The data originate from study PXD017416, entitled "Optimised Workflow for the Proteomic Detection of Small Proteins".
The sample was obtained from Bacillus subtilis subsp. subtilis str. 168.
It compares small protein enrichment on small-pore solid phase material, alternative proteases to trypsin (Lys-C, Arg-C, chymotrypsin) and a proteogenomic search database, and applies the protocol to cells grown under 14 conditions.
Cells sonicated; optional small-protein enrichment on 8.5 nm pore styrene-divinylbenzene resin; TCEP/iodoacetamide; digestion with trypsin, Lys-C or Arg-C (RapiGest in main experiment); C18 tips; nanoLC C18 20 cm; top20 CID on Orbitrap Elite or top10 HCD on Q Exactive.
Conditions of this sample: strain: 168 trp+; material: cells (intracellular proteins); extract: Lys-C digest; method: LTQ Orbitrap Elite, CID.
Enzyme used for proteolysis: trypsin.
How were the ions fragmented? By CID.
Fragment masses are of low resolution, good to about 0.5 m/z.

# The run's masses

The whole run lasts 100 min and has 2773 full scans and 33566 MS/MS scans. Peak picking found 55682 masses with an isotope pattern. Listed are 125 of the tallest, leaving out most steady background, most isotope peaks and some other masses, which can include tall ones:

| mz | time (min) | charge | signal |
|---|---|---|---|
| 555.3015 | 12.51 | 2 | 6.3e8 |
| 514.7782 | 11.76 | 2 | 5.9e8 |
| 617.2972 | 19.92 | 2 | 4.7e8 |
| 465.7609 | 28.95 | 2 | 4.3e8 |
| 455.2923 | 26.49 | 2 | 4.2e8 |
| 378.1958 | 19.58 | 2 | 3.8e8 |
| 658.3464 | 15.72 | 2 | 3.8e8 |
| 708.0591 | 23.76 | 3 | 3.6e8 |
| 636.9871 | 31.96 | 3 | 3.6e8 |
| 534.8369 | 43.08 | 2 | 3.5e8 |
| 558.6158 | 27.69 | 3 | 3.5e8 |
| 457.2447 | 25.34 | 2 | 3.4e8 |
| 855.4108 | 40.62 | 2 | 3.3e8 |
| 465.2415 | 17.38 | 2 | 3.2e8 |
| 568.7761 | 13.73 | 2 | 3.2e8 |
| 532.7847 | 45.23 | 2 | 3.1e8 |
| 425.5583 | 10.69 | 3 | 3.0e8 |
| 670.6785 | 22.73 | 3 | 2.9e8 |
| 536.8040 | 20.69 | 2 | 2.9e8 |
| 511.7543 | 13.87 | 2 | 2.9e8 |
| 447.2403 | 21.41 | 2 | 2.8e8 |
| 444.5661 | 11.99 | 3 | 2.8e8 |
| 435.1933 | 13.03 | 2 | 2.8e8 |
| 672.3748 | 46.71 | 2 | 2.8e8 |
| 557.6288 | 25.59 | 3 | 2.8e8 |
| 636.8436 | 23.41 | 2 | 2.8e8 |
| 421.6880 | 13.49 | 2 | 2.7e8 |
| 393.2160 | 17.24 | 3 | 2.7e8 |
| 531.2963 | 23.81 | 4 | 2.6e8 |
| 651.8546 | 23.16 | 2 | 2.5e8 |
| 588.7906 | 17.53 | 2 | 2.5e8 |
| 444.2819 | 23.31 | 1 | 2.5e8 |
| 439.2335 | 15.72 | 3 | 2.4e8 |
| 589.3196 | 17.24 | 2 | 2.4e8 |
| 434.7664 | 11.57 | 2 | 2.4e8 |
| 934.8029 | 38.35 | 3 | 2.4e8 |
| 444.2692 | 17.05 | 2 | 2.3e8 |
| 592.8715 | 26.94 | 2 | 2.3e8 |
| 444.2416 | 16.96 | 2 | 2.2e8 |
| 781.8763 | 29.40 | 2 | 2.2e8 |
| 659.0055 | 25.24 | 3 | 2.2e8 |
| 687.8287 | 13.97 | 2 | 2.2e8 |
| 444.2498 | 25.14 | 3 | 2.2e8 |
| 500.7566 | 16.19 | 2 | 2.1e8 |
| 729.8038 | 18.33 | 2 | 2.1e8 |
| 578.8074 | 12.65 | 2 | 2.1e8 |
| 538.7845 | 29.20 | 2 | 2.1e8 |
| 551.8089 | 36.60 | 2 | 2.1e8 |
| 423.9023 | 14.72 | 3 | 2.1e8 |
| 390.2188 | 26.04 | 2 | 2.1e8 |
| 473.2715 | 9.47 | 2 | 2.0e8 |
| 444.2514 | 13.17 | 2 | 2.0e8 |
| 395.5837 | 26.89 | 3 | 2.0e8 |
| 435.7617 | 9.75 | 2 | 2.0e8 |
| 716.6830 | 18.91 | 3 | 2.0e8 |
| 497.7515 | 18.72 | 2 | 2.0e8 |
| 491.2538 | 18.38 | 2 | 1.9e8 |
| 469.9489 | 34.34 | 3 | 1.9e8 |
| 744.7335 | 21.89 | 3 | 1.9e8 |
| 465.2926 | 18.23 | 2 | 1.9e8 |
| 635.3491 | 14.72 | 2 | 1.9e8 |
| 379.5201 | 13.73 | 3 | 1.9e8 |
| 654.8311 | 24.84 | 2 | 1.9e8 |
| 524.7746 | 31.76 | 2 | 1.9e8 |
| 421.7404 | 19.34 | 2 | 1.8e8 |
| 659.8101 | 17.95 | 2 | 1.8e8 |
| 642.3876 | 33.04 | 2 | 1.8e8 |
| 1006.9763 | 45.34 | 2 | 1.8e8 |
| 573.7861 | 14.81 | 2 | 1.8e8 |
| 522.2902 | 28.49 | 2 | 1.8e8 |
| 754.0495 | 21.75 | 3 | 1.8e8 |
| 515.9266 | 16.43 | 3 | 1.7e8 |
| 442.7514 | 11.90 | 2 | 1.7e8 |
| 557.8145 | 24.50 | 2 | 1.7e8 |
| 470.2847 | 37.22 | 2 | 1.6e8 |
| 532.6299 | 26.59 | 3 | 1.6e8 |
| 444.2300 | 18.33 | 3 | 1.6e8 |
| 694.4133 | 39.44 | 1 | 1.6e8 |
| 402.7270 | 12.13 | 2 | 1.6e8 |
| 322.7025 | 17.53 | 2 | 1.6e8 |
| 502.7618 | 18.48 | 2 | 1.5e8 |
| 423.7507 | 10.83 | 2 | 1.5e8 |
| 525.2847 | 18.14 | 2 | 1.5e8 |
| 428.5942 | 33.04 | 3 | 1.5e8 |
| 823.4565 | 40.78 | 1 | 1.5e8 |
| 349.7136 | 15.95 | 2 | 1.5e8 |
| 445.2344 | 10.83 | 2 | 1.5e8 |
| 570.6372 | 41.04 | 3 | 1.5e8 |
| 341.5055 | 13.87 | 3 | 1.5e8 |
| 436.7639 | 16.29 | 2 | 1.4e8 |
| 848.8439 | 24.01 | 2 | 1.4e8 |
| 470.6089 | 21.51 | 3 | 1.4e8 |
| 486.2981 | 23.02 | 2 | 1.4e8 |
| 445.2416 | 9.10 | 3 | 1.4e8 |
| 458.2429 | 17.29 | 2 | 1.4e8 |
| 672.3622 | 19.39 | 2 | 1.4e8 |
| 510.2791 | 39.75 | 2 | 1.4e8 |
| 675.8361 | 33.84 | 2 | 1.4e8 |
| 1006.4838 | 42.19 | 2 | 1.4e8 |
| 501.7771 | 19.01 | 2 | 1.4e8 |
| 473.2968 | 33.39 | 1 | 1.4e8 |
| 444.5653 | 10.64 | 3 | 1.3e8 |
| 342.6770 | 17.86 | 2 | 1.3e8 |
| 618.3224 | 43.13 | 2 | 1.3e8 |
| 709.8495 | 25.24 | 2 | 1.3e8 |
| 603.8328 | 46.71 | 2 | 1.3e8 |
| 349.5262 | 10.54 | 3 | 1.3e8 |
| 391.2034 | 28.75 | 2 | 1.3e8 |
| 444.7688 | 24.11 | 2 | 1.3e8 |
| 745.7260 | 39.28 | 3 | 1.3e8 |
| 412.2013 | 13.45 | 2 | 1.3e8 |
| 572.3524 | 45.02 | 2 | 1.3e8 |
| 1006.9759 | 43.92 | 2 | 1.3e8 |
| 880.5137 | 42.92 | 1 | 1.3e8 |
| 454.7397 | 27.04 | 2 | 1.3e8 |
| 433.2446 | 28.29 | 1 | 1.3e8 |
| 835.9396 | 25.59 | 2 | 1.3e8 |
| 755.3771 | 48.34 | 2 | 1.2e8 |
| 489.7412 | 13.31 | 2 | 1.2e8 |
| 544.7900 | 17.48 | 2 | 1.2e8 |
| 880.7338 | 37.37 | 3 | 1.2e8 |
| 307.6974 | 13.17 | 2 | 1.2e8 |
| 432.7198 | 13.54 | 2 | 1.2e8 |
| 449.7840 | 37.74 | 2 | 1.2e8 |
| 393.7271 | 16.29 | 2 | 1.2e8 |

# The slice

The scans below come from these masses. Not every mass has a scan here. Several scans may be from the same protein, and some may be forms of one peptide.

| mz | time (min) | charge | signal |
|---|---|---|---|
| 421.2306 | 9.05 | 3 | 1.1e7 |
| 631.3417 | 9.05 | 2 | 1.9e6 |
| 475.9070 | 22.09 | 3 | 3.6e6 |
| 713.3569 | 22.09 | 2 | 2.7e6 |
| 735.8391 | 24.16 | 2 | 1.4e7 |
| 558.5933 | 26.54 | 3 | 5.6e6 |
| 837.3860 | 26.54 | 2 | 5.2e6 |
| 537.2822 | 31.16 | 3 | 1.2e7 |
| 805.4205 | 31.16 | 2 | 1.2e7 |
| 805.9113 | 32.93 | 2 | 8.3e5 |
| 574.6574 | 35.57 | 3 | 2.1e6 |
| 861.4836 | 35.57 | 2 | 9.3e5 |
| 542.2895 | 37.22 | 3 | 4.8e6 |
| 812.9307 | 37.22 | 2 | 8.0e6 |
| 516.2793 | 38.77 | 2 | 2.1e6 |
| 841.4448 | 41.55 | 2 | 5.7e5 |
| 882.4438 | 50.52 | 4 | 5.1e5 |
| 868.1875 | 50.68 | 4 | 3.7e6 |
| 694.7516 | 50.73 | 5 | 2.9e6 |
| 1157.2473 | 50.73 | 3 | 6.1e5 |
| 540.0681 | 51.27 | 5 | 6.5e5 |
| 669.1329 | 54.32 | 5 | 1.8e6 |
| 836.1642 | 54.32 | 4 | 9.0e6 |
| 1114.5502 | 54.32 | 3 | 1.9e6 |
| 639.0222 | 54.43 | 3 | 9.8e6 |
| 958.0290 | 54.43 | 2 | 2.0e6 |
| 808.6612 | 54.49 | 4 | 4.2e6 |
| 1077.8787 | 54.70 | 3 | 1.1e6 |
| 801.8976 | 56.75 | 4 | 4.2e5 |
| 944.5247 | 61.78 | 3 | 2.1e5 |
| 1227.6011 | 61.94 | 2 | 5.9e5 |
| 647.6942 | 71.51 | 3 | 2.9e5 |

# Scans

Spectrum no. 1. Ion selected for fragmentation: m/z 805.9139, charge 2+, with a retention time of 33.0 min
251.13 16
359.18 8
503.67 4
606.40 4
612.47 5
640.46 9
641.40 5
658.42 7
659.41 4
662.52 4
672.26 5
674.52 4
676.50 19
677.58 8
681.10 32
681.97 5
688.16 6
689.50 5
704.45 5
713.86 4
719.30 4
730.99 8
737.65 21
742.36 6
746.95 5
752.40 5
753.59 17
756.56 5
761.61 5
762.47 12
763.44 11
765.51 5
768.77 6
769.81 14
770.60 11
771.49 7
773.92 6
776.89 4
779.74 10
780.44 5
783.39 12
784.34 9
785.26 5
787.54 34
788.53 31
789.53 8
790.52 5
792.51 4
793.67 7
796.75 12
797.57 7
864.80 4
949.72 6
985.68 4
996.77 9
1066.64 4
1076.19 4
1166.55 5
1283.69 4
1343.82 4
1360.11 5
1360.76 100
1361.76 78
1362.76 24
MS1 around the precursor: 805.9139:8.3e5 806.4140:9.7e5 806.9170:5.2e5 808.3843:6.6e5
Fragment assignments: y12 1360.76; y12^2+ 681.10; y13^2+ +L 737.65; b2 +HL 251.13; b6 662.52; b10 1166.55; b12^2+ +NA 676.50; y6-17 674.52; parent-18^2+ 796.75; y12 13C 1361.76
Hits: {"HLPAQDEQ(deam)VFNAIK": 0.25, "HLPAQ(deam)DEQVFNAIK": 0.05, "anything else": 0.70}
Positional isomers that this scan does not fully resolve.

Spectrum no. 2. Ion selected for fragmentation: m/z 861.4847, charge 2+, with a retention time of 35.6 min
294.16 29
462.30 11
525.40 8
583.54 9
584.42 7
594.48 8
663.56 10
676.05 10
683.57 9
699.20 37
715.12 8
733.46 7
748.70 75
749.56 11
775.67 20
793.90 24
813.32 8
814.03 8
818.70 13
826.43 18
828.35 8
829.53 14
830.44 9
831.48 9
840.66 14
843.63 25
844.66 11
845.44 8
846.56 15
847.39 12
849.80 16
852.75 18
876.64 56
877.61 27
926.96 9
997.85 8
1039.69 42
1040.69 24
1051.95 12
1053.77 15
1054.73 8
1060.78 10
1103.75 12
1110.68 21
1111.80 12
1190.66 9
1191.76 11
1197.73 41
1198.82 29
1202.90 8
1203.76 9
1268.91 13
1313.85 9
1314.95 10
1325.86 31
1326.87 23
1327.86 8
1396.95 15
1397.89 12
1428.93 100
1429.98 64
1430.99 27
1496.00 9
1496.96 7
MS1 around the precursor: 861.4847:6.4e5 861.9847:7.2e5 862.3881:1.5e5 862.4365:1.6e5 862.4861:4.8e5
Fragment assignments: y2 +FK 294.16; y7 876.64; y8 +Y 1039.69; y9 +A 1110.68; y10 +S 1197.73; y11 +A 1268.91; y12 +G 1325.86; y12^2+ 663.56; y13 +A 1396.95; y13^2+ 699.20; y14 +V 1496.00; y14^2+ 748.70; b6 525.40; b8 +SA 683.57; b9 +Y 846.56; b13 1313.85; b14 +D 1428.93; b14^2+ 715.12; b7-18 594.48; parent-18^2+ 852.75; y7 13C 877.61; y8 13C 1040.69; y9 13C 1111.80; y10 13C 1198.82; y12 13C 1326.87; y13 13C 1397.89; b14 13C 1429.98; y14 13C 1496.96
Hits: {"LIVAGASAYPRTIDFK": 0.99}

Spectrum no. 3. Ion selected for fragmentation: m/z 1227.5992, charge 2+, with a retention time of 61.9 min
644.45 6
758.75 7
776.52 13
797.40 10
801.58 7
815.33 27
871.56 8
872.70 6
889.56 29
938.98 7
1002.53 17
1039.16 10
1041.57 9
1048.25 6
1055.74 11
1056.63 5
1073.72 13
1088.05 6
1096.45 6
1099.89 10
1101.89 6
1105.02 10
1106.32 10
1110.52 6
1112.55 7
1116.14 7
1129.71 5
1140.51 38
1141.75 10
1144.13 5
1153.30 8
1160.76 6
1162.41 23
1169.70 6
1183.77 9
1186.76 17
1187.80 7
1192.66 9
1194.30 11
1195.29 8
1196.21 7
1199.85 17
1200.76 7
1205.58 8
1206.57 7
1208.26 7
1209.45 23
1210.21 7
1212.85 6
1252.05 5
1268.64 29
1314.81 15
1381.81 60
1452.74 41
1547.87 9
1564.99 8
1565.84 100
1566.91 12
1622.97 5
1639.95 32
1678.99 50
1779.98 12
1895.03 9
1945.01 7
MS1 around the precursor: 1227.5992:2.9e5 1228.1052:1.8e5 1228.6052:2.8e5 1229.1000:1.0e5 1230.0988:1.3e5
Fragment assignments: y7 776.52; y8 +L 889.56; y9 +I 1002.53; y10 +A 1073.72; y11 +I 1186.76; y12 +Q 1314.81; y15 +PEV 1639.95; b8 815.33; b10 +PE 1041.57; b11 +V 1140.51; b12 +Q 1268.64; b13 +I 1381.81; b14 +A 1452.74; b15 +I 1565.84; b16 +L 1678.99; b17 +T 1779.98; b18 +D 1895.03; b20^2+ +SI 1048.25; b22^2+ +NN 1162.41; y8-18 871.56; y10-18 1055.74; y11-17 1169.70; y15-17 1622.97; b8-18 797.40; b15-18 1547.87; a11 1112.55; y11 13C 1187.80; b15 13C 1566.91
Hits: {"THESDTGSPEVQIAILTDSINNL": 0.99}

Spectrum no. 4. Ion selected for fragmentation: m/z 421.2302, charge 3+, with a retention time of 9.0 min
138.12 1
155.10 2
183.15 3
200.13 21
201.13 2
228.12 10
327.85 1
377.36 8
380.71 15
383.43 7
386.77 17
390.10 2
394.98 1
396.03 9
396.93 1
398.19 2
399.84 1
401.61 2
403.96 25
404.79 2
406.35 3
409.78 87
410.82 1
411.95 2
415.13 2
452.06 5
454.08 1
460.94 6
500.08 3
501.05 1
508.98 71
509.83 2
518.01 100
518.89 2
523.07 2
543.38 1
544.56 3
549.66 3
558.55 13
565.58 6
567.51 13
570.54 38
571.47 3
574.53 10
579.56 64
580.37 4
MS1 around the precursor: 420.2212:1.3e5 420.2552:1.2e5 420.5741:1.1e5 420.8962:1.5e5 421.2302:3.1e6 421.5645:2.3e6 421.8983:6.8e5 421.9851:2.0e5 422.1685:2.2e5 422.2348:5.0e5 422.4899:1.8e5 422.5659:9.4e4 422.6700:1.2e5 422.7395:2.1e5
Fragment assignments: y6^2+ 396.03; y7^2+ +E 460.94; y8^2+ +N 518.01; y9^2+ +L 574.53; b2 +NL 228.12; b9^2+ 558.55; y8-18^2+ 508.98; a2 200.13
Hits: {"NLNEHLRTHK": 0.99}

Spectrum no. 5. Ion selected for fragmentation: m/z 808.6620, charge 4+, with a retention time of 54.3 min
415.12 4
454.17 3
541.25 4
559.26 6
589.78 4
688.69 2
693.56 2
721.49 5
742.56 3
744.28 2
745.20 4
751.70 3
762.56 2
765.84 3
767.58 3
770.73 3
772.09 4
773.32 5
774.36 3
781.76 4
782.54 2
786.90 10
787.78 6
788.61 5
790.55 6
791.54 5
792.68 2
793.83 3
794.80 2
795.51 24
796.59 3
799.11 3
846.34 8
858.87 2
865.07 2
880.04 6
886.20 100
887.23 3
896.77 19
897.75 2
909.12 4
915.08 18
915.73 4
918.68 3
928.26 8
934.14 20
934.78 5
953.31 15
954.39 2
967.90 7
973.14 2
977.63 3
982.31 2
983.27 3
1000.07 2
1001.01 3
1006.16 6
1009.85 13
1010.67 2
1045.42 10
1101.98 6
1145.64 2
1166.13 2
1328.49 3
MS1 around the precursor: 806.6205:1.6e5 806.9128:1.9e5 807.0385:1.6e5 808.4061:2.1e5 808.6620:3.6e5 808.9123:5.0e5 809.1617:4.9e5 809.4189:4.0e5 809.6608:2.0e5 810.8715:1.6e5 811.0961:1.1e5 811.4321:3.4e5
Fragment assignments: y4 541.25; y15^2+ 896.77; y16^2+ +L 953.31; y17^2+ +I 1009.85; y18^2+ +A 1045.42; y23^3+ 886.20; y24^3+ +S 915.08; y25^3+ +G 934.14; b4-18 415.12
Hits: {"ESDTGSPEVQIAILTDSINNLNEHLRTHK": 0.99}

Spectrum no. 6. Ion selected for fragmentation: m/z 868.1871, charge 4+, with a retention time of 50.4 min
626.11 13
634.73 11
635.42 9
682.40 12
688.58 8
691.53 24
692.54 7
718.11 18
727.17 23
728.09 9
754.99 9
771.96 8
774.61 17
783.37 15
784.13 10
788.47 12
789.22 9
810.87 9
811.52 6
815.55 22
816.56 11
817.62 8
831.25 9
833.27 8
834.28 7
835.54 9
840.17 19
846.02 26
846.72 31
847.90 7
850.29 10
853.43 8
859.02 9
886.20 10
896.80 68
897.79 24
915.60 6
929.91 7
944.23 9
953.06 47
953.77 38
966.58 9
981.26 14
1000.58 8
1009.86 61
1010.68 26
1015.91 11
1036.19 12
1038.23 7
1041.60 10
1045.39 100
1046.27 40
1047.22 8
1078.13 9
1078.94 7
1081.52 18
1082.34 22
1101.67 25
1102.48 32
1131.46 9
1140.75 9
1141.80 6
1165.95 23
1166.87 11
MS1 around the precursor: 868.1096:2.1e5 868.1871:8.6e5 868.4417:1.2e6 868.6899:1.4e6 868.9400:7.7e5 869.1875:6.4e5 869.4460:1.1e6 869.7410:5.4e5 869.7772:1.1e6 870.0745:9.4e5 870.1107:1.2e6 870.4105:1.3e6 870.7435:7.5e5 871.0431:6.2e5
Compared with scan 5, the neutral mass is about 238.10 Da heavier. The peaks in common include that scan's y15^2+, y16^2+, y17^2+ and y18^2+.
Fragment assignments: y15^2+ 896.80; y16^2+ +L 953.06; y17^2+ +I 1009.86; y18^2+ +A 1045.39; y19^2+ +I 1101.67; y20^2+ +Q 1165.95; b12^2+ 634.73; b15^2+ +IAI 783.37; b16^2+ +L 840.17
Hits: {"THESDTGSPEVQIAILTDSINNLNEHLRTHK": 0.90}

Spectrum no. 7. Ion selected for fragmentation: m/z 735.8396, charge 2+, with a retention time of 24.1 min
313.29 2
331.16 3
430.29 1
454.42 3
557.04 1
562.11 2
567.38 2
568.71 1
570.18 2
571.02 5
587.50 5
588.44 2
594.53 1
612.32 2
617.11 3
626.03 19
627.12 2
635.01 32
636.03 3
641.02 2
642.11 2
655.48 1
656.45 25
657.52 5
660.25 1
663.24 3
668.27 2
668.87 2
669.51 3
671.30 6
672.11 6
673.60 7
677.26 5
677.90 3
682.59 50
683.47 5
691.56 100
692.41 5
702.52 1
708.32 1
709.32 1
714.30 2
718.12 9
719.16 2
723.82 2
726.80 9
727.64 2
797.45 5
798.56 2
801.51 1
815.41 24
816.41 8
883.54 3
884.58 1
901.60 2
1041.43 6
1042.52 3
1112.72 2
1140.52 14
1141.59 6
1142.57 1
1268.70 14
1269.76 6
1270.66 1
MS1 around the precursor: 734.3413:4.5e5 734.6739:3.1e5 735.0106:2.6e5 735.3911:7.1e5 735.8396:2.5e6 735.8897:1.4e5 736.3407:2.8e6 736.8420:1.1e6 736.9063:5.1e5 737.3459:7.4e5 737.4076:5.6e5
Relative to scan 3, the neutral mass is about 983.52 Da lighter. Shared peaks include that scan's b8, b10, b11 and b12. Shifted by that mass: scan 3's y12 to 331.16 (y3 here), y15 to 656.45 (y6 here).
Fragment assignments: y3 +QIA 331.16; y6 +PEV 656.45; b5 570.18; b6 +T 671.30; b8 +GS 815.41; b10 +PE 1041.43; b11 +V 1140.52; b12 +Q 1268.70; b12^2+ 635.01; b13^2+ +I 691.56; y3-18 313.29; y9-18 883.54; b8-18 797.45; b12-18^2+ 626.03; b13-18^2+ 682.59; parent-18^2+ 726.80; y6 13C 657.52; b8-18 13C 798.56; b8 13C 816.41; y9-18 13C 884.58; b10 13C 1042.52; b11 13C 1141.59; b12 13C 1269.76
Hits: {"THESDTGSPEVQIA": 0.99}

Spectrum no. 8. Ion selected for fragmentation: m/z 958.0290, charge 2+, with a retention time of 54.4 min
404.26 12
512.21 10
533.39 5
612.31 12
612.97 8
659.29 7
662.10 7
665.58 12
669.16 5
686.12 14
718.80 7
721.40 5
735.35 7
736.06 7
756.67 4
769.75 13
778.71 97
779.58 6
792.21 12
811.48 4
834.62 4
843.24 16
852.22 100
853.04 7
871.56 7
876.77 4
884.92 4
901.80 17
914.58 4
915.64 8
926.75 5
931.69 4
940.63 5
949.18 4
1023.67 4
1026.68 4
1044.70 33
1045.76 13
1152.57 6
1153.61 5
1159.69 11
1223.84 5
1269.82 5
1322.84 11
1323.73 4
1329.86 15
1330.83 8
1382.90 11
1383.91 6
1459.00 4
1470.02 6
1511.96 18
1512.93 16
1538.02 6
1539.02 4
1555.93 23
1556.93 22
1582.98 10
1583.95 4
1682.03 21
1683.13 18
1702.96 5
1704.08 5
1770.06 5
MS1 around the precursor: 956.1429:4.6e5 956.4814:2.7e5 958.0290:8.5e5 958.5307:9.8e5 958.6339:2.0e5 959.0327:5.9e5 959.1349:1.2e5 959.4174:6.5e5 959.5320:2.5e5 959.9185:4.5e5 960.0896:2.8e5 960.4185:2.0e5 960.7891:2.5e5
Fragment assignments: y4 404.26; y5 +E 533.39; y8 +RIL 915.64; y9 +E 1044.70; y10 +D 1159.69; y12 +GL 1329.86; y12^2+ 665.58; y13 +E 1459.00; y14 +P 1555.93; y14^2+ 778.71; y15 +F 1702.96; y15^2+ 852.22; y16^2+ +V 901.80; b8 871.56; b11 +ERI 1269.82; b12 +L 1382.90; b13 +E 1511.96; b14 +A 1582.98; b14^2+ 792.21; b15 +V 1682.03; y9-18 1026.68; y14-18 1538.02; y14-18^2+ 769.75; y15-18^2+ 843.24; parent-18^2+ 949.18; y9 13C 1045.76; y12 13C 1330.83; b12 13C 1383.91; b13 13C 1512.93; y14-18 13C 1539.02; y14 13C 1556.93; b14 13C 1583.95; b15 13C 1683.13; y15 13C 1704.08
Hits: {"IVFPEGLDERILEAVSK": 0.99}

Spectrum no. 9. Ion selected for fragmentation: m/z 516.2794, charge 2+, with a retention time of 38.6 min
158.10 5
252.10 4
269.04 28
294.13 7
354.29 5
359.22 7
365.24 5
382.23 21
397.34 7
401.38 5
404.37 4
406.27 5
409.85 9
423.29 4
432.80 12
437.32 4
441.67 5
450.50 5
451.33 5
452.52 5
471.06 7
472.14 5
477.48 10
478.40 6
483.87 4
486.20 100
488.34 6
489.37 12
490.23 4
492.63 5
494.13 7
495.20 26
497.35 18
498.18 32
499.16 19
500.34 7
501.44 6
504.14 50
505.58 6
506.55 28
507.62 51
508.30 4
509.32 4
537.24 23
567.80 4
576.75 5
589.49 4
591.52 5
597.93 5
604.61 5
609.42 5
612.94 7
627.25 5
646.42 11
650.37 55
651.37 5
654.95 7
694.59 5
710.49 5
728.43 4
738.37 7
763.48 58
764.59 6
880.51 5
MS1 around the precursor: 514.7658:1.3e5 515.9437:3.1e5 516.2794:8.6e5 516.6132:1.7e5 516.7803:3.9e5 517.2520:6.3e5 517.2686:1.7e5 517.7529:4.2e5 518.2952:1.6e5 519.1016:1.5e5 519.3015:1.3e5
Fragment assignments: y2 +FK 294.13; y3 +E 423.29; y4 +N 537.24; y5 +I 650.37; y6 +L 763.48; b2 +(+26)-NQ 269.04; b3 +L 382.23; b4 +I 495.20; b5 +N 609.42; b6 +E 738.37; y3-17 406.27; b2-17 252.10; b3-17 365.24; a3 354.29; parent-18^2+ 507.62; y5 13C 651.37; y6 13C 764.59
Hits: {"(+26)-NQLINEFK": 0.80, "anything else": 0.20}

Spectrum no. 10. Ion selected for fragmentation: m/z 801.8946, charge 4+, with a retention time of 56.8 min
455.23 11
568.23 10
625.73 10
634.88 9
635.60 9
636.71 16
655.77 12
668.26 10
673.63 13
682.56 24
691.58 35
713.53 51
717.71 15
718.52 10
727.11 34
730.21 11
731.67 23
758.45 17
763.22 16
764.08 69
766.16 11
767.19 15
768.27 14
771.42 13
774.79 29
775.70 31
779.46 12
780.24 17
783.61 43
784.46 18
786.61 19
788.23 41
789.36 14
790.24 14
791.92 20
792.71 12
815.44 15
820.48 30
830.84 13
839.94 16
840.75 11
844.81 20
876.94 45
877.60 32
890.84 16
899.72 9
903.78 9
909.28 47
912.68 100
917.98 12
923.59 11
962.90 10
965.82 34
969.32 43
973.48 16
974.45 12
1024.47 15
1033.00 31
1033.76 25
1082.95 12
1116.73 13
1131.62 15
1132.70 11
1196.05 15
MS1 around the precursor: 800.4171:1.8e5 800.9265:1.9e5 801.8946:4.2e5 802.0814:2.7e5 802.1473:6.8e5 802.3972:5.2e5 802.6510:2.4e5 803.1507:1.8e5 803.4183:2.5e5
Relative to scan 6, this peptide measures about 265.17 Da lighter. Shared peaks include scan 6's b12^2+, b15^2+ and b16^2+. Moved by the same mass, divided by the ion's charge: that scan's y15^2+ to 764.08 (y13^2+ here), y16^2+ to 820.48 (y14^2+ here), y17^2+ to 876.94 (y15^2+ here), y18^2+ to 912.68 (y16^2+ here), y19^2+ to 969.32 (y17^2+ here).
Fragment assignments: y12^2+ 713.53; y13^2+ +T 764.08; y14^2+ +L 820.48; y15^2+ +I 876.94; y16^2+ +A 912.68; y17^2+ +I 969.32; y18^2+ +Q 1033.00; y19^2+ +V 1082.95; b4 455.23; b8 815.44; b12^2+ 634.88; b13^2+ +I 691.58; b14^2+ +A 727.11; b15^2+ +I 783.61; b16^2+ +L 839.94; b17^2+ +T 890.84
Hits: {"THESDTGSPEVQIAILTDSINNLNEHLRT": 0.90}

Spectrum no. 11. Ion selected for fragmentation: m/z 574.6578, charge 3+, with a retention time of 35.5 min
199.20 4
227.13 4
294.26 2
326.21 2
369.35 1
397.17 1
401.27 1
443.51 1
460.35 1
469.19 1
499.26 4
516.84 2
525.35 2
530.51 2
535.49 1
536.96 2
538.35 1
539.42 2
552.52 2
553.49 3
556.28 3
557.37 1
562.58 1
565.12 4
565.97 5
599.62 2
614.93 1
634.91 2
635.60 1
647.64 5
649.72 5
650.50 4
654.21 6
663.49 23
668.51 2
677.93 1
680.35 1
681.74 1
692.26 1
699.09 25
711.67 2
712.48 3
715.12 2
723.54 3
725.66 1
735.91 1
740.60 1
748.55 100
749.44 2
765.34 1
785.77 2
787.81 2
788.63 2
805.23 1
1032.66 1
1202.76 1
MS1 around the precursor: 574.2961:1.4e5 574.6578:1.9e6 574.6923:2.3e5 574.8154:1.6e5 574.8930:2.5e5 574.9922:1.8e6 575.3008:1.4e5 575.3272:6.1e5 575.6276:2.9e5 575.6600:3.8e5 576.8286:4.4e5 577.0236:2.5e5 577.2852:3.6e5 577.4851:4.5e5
Same neutral mass as scan 2, in a different charge state and at about the same time. Recurring here: scan 2's b14^2+, y2, y12^2+, y13^2+ and y14^2+.
Fragment assignments: y2 +FK 294.26; y9^2+ 556.28; y12^2+ +GAS 663.49; y13^2+ +A 699.09; y14^2+ +V 748.55; y14^3+ 499.26; b2 +LI 227.13; b3 +V 326.21; b14^2+ 715.12
Hits: {"LIVAGASAYPRTIDFK": 0.99}

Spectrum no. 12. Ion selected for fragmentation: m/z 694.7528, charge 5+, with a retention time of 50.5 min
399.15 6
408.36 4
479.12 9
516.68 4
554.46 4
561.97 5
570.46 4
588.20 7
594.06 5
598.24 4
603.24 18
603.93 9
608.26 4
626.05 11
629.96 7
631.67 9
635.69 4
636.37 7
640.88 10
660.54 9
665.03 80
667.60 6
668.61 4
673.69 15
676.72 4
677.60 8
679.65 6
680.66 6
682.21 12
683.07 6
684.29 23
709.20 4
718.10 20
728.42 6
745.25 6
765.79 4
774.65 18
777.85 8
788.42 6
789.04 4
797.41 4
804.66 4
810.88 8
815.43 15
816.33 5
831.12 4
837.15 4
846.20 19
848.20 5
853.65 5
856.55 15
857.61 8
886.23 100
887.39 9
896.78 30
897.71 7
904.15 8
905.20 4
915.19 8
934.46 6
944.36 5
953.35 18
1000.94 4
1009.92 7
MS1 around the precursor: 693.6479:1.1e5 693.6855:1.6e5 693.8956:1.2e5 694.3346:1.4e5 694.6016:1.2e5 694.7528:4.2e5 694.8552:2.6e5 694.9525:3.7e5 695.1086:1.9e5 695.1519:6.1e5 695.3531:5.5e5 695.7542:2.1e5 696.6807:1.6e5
Relative to scan 5, the neutral mass is about 238.11 Da heavier. Shared peaks include that scan's y15^2+, y16^2+, y23^3+ and y24^3+.
Fragment assignments: y10^2+ 631.67; y14^2+ 846.20; y15^2+ +T 896.78; y16^2+ +L 953.35; y17^3+ +I 673.69; y23^3+ 886.23; y24^3+ +S 915.19; b7 728.42; b8 +S 815.43; b8 13C 816.33
Hits: {"THESDTGSPEVQIAILTDSINNLNEHLRTHK": 0.90}

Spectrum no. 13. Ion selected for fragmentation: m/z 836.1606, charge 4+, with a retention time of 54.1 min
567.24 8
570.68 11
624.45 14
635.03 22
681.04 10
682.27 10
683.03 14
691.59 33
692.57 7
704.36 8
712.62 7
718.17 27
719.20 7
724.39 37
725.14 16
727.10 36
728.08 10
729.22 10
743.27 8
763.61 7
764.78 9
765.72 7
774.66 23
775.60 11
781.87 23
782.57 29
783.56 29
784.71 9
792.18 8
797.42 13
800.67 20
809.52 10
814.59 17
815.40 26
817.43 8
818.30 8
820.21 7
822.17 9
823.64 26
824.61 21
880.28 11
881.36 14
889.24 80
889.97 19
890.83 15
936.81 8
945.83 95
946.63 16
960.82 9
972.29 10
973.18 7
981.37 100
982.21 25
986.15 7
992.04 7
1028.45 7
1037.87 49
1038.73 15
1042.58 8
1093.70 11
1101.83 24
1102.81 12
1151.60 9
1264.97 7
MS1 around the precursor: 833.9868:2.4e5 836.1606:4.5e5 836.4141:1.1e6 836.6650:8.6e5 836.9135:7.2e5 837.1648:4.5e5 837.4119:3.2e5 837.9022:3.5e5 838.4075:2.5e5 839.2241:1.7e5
Relative to scan 6, the neutral mass is about 128.11 Da lighter. Shared peaks include scan 6's b12^2+. Moved by the same mass, divided by the ion's charge: scan 6's y16^2+ to 889.24 (y15^2+ here), y17^2+ to 945.83 (y16^2+ here), y18^2+ to 981.37 (y17^2+ here), y19^2+ to 1037.87 (y18^2+ here), y20^2+ to 1101.83 (y19^2+ here).
Fragment assignments: y9^2+ 567.24; y10^2+ +N 624.45; y11^2+ +I 681.04; y12^2+ +S 724.39; y15^2+ +LTD 889.24; y16^2+ +I 945.83; y17^2+ +A 981.37; y18^2+ +I 1037.87; y19^2+ +Q 1101.83; y20^2+ +V 1151.60; b8 815.40; b12^2+ 635.03; b13^2+ +I 691.59; b14^2+ +A 727.10
Hits: {"THESDTGSPEVQIAILTDSINNLNEHLRTH": 0.99}

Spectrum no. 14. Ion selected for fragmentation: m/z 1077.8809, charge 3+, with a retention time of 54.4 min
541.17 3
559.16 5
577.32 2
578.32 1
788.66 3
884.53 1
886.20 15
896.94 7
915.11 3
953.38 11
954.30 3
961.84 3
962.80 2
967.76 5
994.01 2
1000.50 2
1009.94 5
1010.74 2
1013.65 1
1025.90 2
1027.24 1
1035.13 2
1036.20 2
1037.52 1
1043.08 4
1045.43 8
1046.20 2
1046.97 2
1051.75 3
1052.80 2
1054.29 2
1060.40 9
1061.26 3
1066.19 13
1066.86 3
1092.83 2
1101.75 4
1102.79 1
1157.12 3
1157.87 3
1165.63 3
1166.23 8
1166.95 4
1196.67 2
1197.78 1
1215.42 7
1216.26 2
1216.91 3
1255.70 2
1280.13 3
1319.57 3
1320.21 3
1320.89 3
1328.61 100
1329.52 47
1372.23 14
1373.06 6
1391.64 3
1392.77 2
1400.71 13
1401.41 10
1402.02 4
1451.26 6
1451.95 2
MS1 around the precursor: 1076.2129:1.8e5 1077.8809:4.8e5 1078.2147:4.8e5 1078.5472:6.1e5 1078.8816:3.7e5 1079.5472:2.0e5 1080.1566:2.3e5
The same neutral mass as scan 5, in a different charge state and at about the same time. The peaks in common include scan 5's y4, y16^2+ and y23^3+.
Fragment assignments: y4 541.17; y13^2+ 788.66; y16^2+ +LTD 953.38; y19^2+ +IAI 1101.75; y20^2+ +Q 1165.63; y21^2+ +V 1215.42; y23^2+ +PE 1328.61; y23^3+ 886.20; y25^2+ +GS 1400.71; b6 577.32; b20^2+ 1043.08; b6-18 559.16
Hits: {"ESDTGSPEVQIAILTDSINNLNEHLRTHK": 0.90}

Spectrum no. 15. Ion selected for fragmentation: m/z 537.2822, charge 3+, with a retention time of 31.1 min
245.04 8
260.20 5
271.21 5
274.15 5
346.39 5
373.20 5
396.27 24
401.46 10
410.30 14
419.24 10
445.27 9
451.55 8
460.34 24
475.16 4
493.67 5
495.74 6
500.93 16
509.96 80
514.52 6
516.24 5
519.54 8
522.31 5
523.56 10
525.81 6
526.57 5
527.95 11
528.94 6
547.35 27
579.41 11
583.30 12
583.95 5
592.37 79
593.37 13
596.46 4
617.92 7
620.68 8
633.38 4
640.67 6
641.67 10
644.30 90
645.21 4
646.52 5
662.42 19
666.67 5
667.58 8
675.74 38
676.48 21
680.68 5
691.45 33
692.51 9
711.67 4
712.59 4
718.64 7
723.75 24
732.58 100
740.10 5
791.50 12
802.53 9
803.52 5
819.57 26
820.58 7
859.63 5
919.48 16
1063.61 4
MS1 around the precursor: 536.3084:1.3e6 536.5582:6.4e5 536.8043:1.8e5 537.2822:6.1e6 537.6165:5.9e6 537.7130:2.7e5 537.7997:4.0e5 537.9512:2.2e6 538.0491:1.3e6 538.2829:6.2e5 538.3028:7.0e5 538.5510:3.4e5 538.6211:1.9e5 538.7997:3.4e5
Fragment assignments: y2 +IK 260.20; y4 +NA 445.27; y5 +F 592.37; y6 +V 691.45; y6^2+ 346.39; y7 +Q 819.57; y7^2+ 410.30; y9 +DE 1063.61; y10^2+ +Q 596.46; b4 419.24; b5 +Q 547.35; b5^2+ 274.15; b6 +D 662.42; b7 +E 791.50; b7^2+ 396.27; b8 +Q 919.48; b8^2+ 460.34; b9^2+ +V 509.96; b10^2+ +F 583.30; b12^2+ +NA 675.74; b13^2+ +I 732.58; y7-17 802.53; y9-18^2+ 523.56; b6-18 644.30; b9-18^2+ 500.93; y5 13C 593.37; b6-18 13C 645.21; y6 13C 692.51; y7-17 13C 803.52; y7 13C 820.58
Hits: {"HLPAQDEQVFNAIK": 0.99}

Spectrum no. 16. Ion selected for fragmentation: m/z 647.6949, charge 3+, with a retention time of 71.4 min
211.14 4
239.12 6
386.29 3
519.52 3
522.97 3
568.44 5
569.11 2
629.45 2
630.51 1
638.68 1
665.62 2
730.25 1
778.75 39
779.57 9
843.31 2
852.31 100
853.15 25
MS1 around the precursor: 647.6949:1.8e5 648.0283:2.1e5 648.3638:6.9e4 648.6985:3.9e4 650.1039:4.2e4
Fragment assignments: y9^2+ 522.97; y12^2+ +GLD 665.62; y14^2+ +PE 778.75; y14^3+ 519.52; y15^2+ +F 852.31; y15^3+ 568.44; b2 +(+26)-IV 239.12; y6-17 629.45; a2 211.14
Hits: {"(+26)-IVFPEGLDERILEAVSK": 0.35, "anything else": 0.65}

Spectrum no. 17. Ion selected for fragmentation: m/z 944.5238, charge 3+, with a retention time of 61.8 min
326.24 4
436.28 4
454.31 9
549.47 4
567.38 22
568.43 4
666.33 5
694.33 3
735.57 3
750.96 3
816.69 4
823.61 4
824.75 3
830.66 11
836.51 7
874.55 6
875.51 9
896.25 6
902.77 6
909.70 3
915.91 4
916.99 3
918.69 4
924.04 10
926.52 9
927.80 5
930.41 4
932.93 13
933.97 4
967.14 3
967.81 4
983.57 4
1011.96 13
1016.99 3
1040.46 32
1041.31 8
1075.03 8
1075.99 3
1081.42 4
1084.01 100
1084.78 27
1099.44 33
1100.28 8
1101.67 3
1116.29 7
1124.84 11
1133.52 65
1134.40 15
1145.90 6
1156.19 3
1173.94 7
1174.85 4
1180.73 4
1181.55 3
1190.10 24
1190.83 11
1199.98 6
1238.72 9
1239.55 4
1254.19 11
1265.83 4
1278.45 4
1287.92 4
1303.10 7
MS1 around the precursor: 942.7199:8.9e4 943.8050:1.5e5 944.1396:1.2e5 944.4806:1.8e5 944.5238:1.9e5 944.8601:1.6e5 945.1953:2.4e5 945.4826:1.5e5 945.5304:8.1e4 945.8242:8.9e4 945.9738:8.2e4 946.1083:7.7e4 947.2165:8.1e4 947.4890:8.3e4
Fragment assignments: y16^2+ 875.51; y17^2+ +D 932.93; y19^2+ +GT 1011.96; y20^2+ +G 1040.46; y21^2+ +S 1084.01; y22^2+ +V 1133.52; y23^2+ +L 1190.10; y24^2+ +Q 1254.19; b3 +(+26)-EGI 326.24; b4 +Q 454.31; b5 +L 567.38; b6 +V 666.33; y9-18 926.52; b4-18 436.28; b5-18 549.47; y21-18^2+ or y21-17^2+ 1075.03; b5 13C 568.43
Hits: {"(+26)-EGIQLVSGGTDNHLILVDLRSLGLTGK": 0.40, "anything else": 0.60}

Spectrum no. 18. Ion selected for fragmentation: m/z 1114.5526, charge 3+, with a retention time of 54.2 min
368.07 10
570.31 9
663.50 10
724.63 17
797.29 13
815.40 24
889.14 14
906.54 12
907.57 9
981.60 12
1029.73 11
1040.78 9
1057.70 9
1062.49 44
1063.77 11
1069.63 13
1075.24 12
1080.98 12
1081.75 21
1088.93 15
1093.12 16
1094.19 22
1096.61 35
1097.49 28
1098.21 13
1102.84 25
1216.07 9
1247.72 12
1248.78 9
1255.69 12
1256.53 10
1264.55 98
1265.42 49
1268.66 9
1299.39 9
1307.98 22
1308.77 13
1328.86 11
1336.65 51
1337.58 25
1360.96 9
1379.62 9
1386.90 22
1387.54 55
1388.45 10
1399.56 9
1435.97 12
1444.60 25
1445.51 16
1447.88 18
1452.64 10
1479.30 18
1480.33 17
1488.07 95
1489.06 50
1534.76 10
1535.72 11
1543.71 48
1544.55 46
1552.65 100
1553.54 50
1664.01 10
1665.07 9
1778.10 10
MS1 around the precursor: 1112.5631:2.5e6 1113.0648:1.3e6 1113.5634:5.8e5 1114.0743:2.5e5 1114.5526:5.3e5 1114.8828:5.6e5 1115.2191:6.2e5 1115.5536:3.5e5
The same neutral mass as scan 13, in a different charge state and at about the same time. Recurring here: scan 13's b8, y12^2+ and y15^2+.
Fragment assignments: y5 663.50; y7 +NE 906.54; y10 +NNL 1247.72; y12 +SI 1447.88; y12^2+ 724.63; y14 +TD 1664.01; y15^2+ +L 889.14; y21^2+ 1216.07; y22^2+ +P 1264.55; y23^2+ +S 1307.98; y24^2+ +G 1336.65; y25^2+ +T 1386.90; y26^2+ +D 1444.60; y27^2+ +S 1488.07; y28^2+ +E 1552.65; y29^3+ +H 1080.98; b3 +THE 368.07; b5 +SD 570.31; b8 +TGS 815.40; b12 1268.66; b14 +IA 1452.64; b28^2+ 1543.71; b8-18 797.29; y7 13C 907.57; y10 13C 1248.78; y14 13C 1665.07
Hits: {"THESDTGSPEVQIAILTDSINNLNEHLRTH": 0.99}

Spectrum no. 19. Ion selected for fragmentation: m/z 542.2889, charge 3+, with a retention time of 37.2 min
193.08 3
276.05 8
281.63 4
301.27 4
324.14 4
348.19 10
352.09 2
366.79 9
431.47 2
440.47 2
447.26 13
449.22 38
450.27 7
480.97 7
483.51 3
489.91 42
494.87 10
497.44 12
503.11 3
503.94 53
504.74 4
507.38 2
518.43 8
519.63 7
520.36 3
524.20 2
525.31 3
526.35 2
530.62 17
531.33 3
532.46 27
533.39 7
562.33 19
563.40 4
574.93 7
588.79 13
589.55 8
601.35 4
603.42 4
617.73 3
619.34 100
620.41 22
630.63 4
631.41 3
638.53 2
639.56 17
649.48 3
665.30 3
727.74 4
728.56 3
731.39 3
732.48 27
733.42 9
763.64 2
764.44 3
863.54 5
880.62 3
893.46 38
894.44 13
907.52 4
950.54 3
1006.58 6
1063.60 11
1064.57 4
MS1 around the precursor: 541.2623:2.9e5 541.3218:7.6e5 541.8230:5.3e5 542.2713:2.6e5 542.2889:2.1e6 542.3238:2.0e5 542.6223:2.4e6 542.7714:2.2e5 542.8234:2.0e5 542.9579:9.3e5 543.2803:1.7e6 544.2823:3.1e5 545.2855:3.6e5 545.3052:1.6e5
Fragment assignments: y3 +SNK 348.19; y4 +T 449.22; y5 +I 562.33; y5^2+ 281.63; y6 +G 619.34; y7 +I 732.48; y7^2+ 366.79; y14^2+ 763.64; b6 649.48; b7 +D 764.44; b8 +E 893.46; b8^2+ 447.26; b9 +I 1006.58; b9^2+ 503.94; b10 +G 1063.60; b10^2+ 532.46; b11^2+ +I 588.79; b12^2+ +T 639.56; y6-18 601.35; b9-18^2+ 494.87; y4 13C 450.27; y5 13C 563.40; y6 13C 620.41; y7 13C 733.42; b8 13C 894.44; b10 13C 1064.57
Hits: {"VAEHVLDEIGITSNK": 0.99}

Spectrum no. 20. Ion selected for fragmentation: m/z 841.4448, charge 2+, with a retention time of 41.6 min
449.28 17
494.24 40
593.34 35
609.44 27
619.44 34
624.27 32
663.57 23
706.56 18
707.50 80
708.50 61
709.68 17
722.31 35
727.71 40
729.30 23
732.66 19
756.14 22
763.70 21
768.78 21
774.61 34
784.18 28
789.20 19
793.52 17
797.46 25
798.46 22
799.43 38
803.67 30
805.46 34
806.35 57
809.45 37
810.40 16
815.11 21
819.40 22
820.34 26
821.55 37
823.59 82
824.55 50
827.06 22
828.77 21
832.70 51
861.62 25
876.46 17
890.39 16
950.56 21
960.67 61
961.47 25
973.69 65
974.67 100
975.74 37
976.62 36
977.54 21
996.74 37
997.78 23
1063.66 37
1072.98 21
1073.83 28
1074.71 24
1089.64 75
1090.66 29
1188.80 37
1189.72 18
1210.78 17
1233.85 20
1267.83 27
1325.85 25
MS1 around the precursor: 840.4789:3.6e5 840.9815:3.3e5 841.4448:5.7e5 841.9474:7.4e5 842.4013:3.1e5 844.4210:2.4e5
Against scan 19, the neutral mass is about 57.03 Da heavier. The peaks in common include that scan's y4, y6, y7 and y14^2+. Moved by the same mass: that scan's b6 to 706.56, b7 to 821.55, b8 to 950.56, b9 to 1063.66.
Fragment assignments: y4 449.28; y6 +GI 619.44; y7 +I 732.66; y8 +E 861.62; y9 +D 976.62; y10 +L 1089.64; y11 +V 1188.80; y12 +H 1325.85; y12^2+ 663.57; y14^2+ +AE 763.70; b4 494.24; b5 +V 593.34; b6 +L 706.56; b7 +D 821.55; b8 +E 950.56; b9 +I 1063.66; b11 +GI 1233.85; a7 793.52; parent-18^2+ 832.70; y9 13C 977.54; y10 13C 1090.66; y11 13C 1189.72
Hits: {"(cam)-VAEHVLDEIGITSNK": 0.80, "anything else": 0.20}

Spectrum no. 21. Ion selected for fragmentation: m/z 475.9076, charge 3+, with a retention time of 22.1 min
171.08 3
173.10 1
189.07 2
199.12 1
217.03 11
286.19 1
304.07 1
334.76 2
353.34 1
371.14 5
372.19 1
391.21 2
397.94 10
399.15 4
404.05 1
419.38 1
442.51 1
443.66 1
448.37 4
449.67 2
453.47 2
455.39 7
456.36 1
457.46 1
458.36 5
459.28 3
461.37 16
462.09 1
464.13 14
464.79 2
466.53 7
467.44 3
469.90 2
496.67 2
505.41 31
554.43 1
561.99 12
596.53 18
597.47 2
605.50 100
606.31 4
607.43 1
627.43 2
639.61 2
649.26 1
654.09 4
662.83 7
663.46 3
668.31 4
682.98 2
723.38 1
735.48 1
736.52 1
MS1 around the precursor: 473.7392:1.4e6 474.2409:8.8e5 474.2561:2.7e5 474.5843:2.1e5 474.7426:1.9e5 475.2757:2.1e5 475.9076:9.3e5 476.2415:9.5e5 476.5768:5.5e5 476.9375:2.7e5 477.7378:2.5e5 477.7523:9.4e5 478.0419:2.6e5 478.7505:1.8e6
Fragment assignments: y5 668.31; y6^2+ +L 391.21; y7^2+ +N 448.37; y8^2+ +N 505.41; y9^2+ +I 561.99; y10^2+ +S 605.50; y11^2+ +D 662.83; b2 +TD 217.03; y10-18^2+ 596.53; y10-18^3+ 397.94
Hits: {"TDSINNLNEHLR": 0.99}

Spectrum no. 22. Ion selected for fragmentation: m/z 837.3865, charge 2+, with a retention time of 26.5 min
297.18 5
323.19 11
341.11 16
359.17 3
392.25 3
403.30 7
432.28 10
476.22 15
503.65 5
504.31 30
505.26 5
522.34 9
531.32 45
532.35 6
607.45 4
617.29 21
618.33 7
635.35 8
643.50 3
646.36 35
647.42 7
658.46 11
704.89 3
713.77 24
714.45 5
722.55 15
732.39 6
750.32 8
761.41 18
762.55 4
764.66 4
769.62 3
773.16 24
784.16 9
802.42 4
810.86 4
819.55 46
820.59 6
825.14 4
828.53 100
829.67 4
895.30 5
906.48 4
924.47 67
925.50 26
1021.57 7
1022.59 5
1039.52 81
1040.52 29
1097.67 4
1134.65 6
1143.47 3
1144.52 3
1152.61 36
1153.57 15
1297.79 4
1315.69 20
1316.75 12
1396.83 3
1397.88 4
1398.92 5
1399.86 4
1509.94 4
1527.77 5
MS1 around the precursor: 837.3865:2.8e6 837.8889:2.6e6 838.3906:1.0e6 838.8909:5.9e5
Fragment assignments: y3 +REK 432.28; y4 +V 531.32; y5 +D 646.36; y6 +D 761.41; y7 +Y 924.47; y8 +D 1039.52; y9 +I 1152.61; y10 +Y 1315.69; y10^2+ 658.46; y11^2+ +Q 722.55; y12^2+ +T 773.16; b3 +ETQ 359.17; b4 +Y 522.34; b5 +I 635.35; b6 +D 750.32; b9 +YDD 1143.47; y7-18 906.48; y8-18 1021.57; y9-18 1134.65; b3-18 341.11; b4-18 504.31; b5-18 617.29; b6-18 732.39; a5 607.45; parent-18^2+ 828.53; y4 13C 532.35; y5 13C 647.42; y6 13C 762.55; y7 13C 925.50; y8-18 13C 1022.59; y8 13C 1040.52; y9 13C 1153.57; y10 13C 1316.75
Hits: {"ETQYIDYDDVREK": 0.99}

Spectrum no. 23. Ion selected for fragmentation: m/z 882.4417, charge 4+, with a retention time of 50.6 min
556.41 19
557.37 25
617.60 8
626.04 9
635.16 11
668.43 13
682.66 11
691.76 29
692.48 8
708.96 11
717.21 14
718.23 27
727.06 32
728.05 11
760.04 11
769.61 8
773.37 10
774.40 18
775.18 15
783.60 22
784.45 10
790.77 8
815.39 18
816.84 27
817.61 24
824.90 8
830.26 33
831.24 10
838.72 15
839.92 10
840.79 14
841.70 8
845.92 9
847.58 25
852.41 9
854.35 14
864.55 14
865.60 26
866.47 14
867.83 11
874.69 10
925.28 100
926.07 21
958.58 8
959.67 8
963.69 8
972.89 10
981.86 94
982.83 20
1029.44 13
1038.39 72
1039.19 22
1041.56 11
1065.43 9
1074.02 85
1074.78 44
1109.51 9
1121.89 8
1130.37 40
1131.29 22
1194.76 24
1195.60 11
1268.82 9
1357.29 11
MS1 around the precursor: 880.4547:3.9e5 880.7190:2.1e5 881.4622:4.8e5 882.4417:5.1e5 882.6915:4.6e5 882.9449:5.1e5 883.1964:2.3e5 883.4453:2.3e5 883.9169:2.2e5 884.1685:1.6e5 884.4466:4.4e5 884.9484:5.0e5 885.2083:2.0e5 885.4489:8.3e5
Fragment assignments: y14^2+ 874.69; y15^2+ +T 925.28; y16^2+ +L 981.86; y17^2+ +I 1038.39; y17^3+ 692.48; y18^2+ +A 1074.02; y19^2+ +I 1130.37; b8 815.39; b10 +PE 1041.56; b14^2+ 727.06; b15^2+ +I 783.60
Hits: {"THESDTGSPEVQIAILTDSINNLNEH(cam)LRTHK": 0.15, "THESDTGSPEVQIAILTDSINNLNEHLRTH(cam)K": 0.15, "THESDTGSPEVQIAILTDSINNLNE(cam)HLRTHK": 0.10, "anything else": 0.60}
Positional isomers that this scan does not fully resolve.

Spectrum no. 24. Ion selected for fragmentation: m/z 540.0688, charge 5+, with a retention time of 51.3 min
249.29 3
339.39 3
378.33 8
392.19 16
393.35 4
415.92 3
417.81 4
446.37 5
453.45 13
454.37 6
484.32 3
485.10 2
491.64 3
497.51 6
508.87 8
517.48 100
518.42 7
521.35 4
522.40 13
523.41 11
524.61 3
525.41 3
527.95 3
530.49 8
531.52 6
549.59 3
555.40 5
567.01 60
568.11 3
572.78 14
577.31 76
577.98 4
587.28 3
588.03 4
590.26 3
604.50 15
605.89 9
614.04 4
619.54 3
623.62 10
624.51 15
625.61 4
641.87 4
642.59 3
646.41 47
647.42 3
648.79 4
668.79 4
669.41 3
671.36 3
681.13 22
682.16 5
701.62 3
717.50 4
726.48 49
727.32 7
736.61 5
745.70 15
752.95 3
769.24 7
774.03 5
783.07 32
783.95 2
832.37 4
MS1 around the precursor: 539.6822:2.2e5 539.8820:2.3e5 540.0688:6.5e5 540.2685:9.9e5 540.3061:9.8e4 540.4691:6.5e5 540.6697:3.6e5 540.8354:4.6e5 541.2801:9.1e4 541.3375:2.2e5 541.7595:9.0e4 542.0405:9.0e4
Fragment assignments: y7^2+ 453.45; y8^2+ +Q 517.48; y9^2+ +V 567.01; y10^2+ +L 623.62; y11^2+ +D 681.13; y12^2+ +E 745.70; b3 +IYD 392.19; b10^2+ 604.50; b12^2+ +ED 726.48; b13^2+ +L 783.07; b3 13C 393.35
Hits: {"IYDPHTYEGMEDLVQAFVERRK": 0.99}

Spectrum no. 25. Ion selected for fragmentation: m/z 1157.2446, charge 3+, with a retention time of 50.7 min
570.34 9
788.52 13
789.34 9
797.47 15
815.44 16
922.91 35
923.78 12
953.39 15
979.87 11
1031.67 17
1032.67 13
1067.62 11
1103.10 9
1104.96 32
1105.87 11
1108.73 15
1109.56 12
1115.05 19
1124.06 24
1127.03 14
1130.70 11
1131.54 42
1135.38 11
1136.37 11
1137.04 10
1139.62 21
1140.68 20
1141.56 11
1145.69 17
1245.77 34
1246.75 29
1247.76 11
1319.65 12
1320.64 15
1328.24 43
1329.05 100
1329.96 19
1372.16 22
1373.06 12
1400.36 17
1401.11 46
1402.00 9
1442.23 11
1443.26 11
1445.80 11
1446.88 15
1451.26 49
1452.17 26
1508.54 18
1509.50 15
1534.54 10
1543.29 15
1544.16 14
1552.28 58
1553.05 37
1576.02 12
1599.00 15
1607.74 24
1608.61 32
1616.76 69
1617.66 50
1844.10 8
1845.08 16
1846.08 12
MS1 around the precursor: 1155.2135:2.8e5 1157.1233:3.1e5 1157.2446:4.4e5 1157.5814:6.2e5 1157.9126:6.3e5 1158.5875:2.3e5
Compared with scan 18, this peptide measures about 128.08 Da heavier. Recurring here: scan 18's b5 and b8. Shifted by that mass, divided by the ion's charge: scan 18's y12 to 1576.02 (y13 here), y12^2+ to 788.52 (y13^2+ here), y15^2+ to 953.39 (y16^2+ here), y22^2+ to 1328.24 (y23^2+ here), y23^2+ to 1372.16 (y24^2+ here).
Fragment assignments: y13 1576.02; y13^2+ 788.52; y16^2+ +LTD 953.39; y23^2+ 1328.24; y24^2+ +S 1372.16; y26^2+ +TG 1451.26; y27^2+ +D 1508.54; y28^2+ +S 1552.28; y29^2+ +E 1616.76; b5 570.34; b8 +TGS 815.44; b21^2+ 1104.96; b30^3+ 1108.73; y9-17 1130.70
Hits: {"THESDTGSPEVQIAILTDSINNLNEHLRTHK": 0.90}

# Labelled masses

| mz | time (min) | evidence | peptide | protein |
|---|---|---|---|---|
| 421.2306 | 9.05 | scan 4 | NLNEHLRTHK | rpsO |
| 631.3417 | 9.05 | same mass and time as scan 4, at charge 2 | NLNEHLRTHK | rpsO |
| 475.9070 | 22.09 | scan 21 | TDSINNLNEHLR | rpsO |
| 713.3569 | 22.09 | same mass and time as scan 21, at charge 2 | TDSINNLNEHLR | rpsO |
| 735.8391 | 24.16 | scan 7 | THESDTGSPEVQIA | rpsO |
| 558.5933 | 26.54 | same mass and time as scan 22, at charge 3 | ETQYIDYDDVREK | glyA |
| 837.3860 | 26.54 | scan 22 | ETQYIDYDDVREK | glyA |
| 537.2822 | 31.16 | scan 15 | HLPAQDEQVFNAIK | glyA |
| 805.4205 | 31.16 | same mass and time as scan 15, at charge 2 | HLPAQDEQVFNAIK | glyA |
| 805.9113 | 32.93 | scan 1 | HLPAQDEQ(deam)VFNAIK (only a guess) | glyA, if the peptide is right |
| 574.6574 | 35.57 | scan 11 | LIVAGASAYPRTIDFK | glyA |
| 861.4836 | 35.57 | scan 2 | LIVAGASAYPRTIDFK | glyA |
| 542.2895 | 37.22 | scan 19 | VAEHVLDEIGITSNK | glyA |
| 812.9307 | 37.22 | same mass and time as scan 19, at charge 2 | VAEHVLDEIGITSNK | glyA |
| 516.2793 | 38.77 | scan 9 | (+26)-NQLINEFK (uncertain) | rpsO, if the peptide is right |
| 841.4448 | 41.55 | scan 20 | (cam)-VAEHVLDEIGITSNK (uncertain) | glyA, if the peptide is right |
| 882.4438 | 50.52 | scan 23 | THESDTGSPEVQIAILTDSINNLNEH(cam)LRTHK (only a guess) | rpsO, if the peptide is right |
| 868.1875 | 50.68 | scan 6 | THESDTGSPEVQIAILTDSINNLNEHLRTHK | rpsO |
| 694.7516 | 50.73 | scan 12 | THESDTGSPEVQIAILTDSINNLNEHLRTHK | rpsO |
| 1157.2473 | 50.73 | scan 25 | THESDTGSPEVQIAILTDSINNLNEHLRTHK | rpsO |
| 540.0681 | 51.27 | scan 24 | IYDPHTYEGMEDLVQAFVERRK | pta |
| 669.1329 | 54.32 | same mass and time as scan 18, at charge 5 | THESDTGSPEVQIAILTDSINNLNEHLRTH | rpsO |
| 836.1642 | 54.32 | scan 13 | THESDTGSPEVQIAILTDSINNLNEHLRTH | rpsO |
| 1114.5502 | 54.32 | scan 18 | THESDTGSPEVQIAILTDSINNLNEHLRTH | rpsO |
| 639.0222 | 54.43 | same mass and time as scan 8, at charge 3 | IVFPEGLDERILEAVSK | pta |
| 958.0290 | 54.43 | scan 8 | IVFPEGLDERILEAVSK | pta |
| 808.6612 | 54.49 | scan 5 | ESDTGSPEVQIAILTDSINNLNEHLRTHK | rpsO |
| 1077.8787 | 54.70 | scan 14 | ESDTGSPEVQIAILTDSINNLNEHLRTHK | rpsO |
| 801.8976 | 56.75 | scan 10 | THESDTGSPEVQIAILTDSINNLNEHLRT | rpsO |
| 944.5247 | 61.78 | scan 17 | (+26)-EGIQLVSGGTDNHLILVDLRSLGLTGK (only a guess) | glyA, if the peptide is right |
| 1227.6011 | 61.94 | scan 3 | THESDTGSPEVQIAILTDSINNL | rpsO |
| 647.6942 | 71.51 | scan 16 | (+26)-IVFPEGLDERILEAVSK (only a guess) | pta, if the peptide is right |

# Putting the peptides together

- Scans 2, 11, 15, 19 and 22: 4 peptides of Serine hydroxymethyltransferase (glyA, P39148). These scans cover residues 3-16, 146-158, 166-181 and 326-340 of its 415 residues. Scans 1, 17 and 20 may belong here too.
- Scans 3, 4, 5, 6, 7, 10, 12, 13, 14, 18, 21 and 25: 8 peptides of Small ribosomal subunit protein uS15 (rpsO, P21473). These scans cover residues 17-47 of its 89 residues. Scans 9 and 23 may belong here too.
- Scans 8 and 24: 2 peptides of Phosphate acetyltransferase (pta, P39646). These scans cover residues 19-35 and 69-90 of its 323 residues. Scan 16 may belong here too.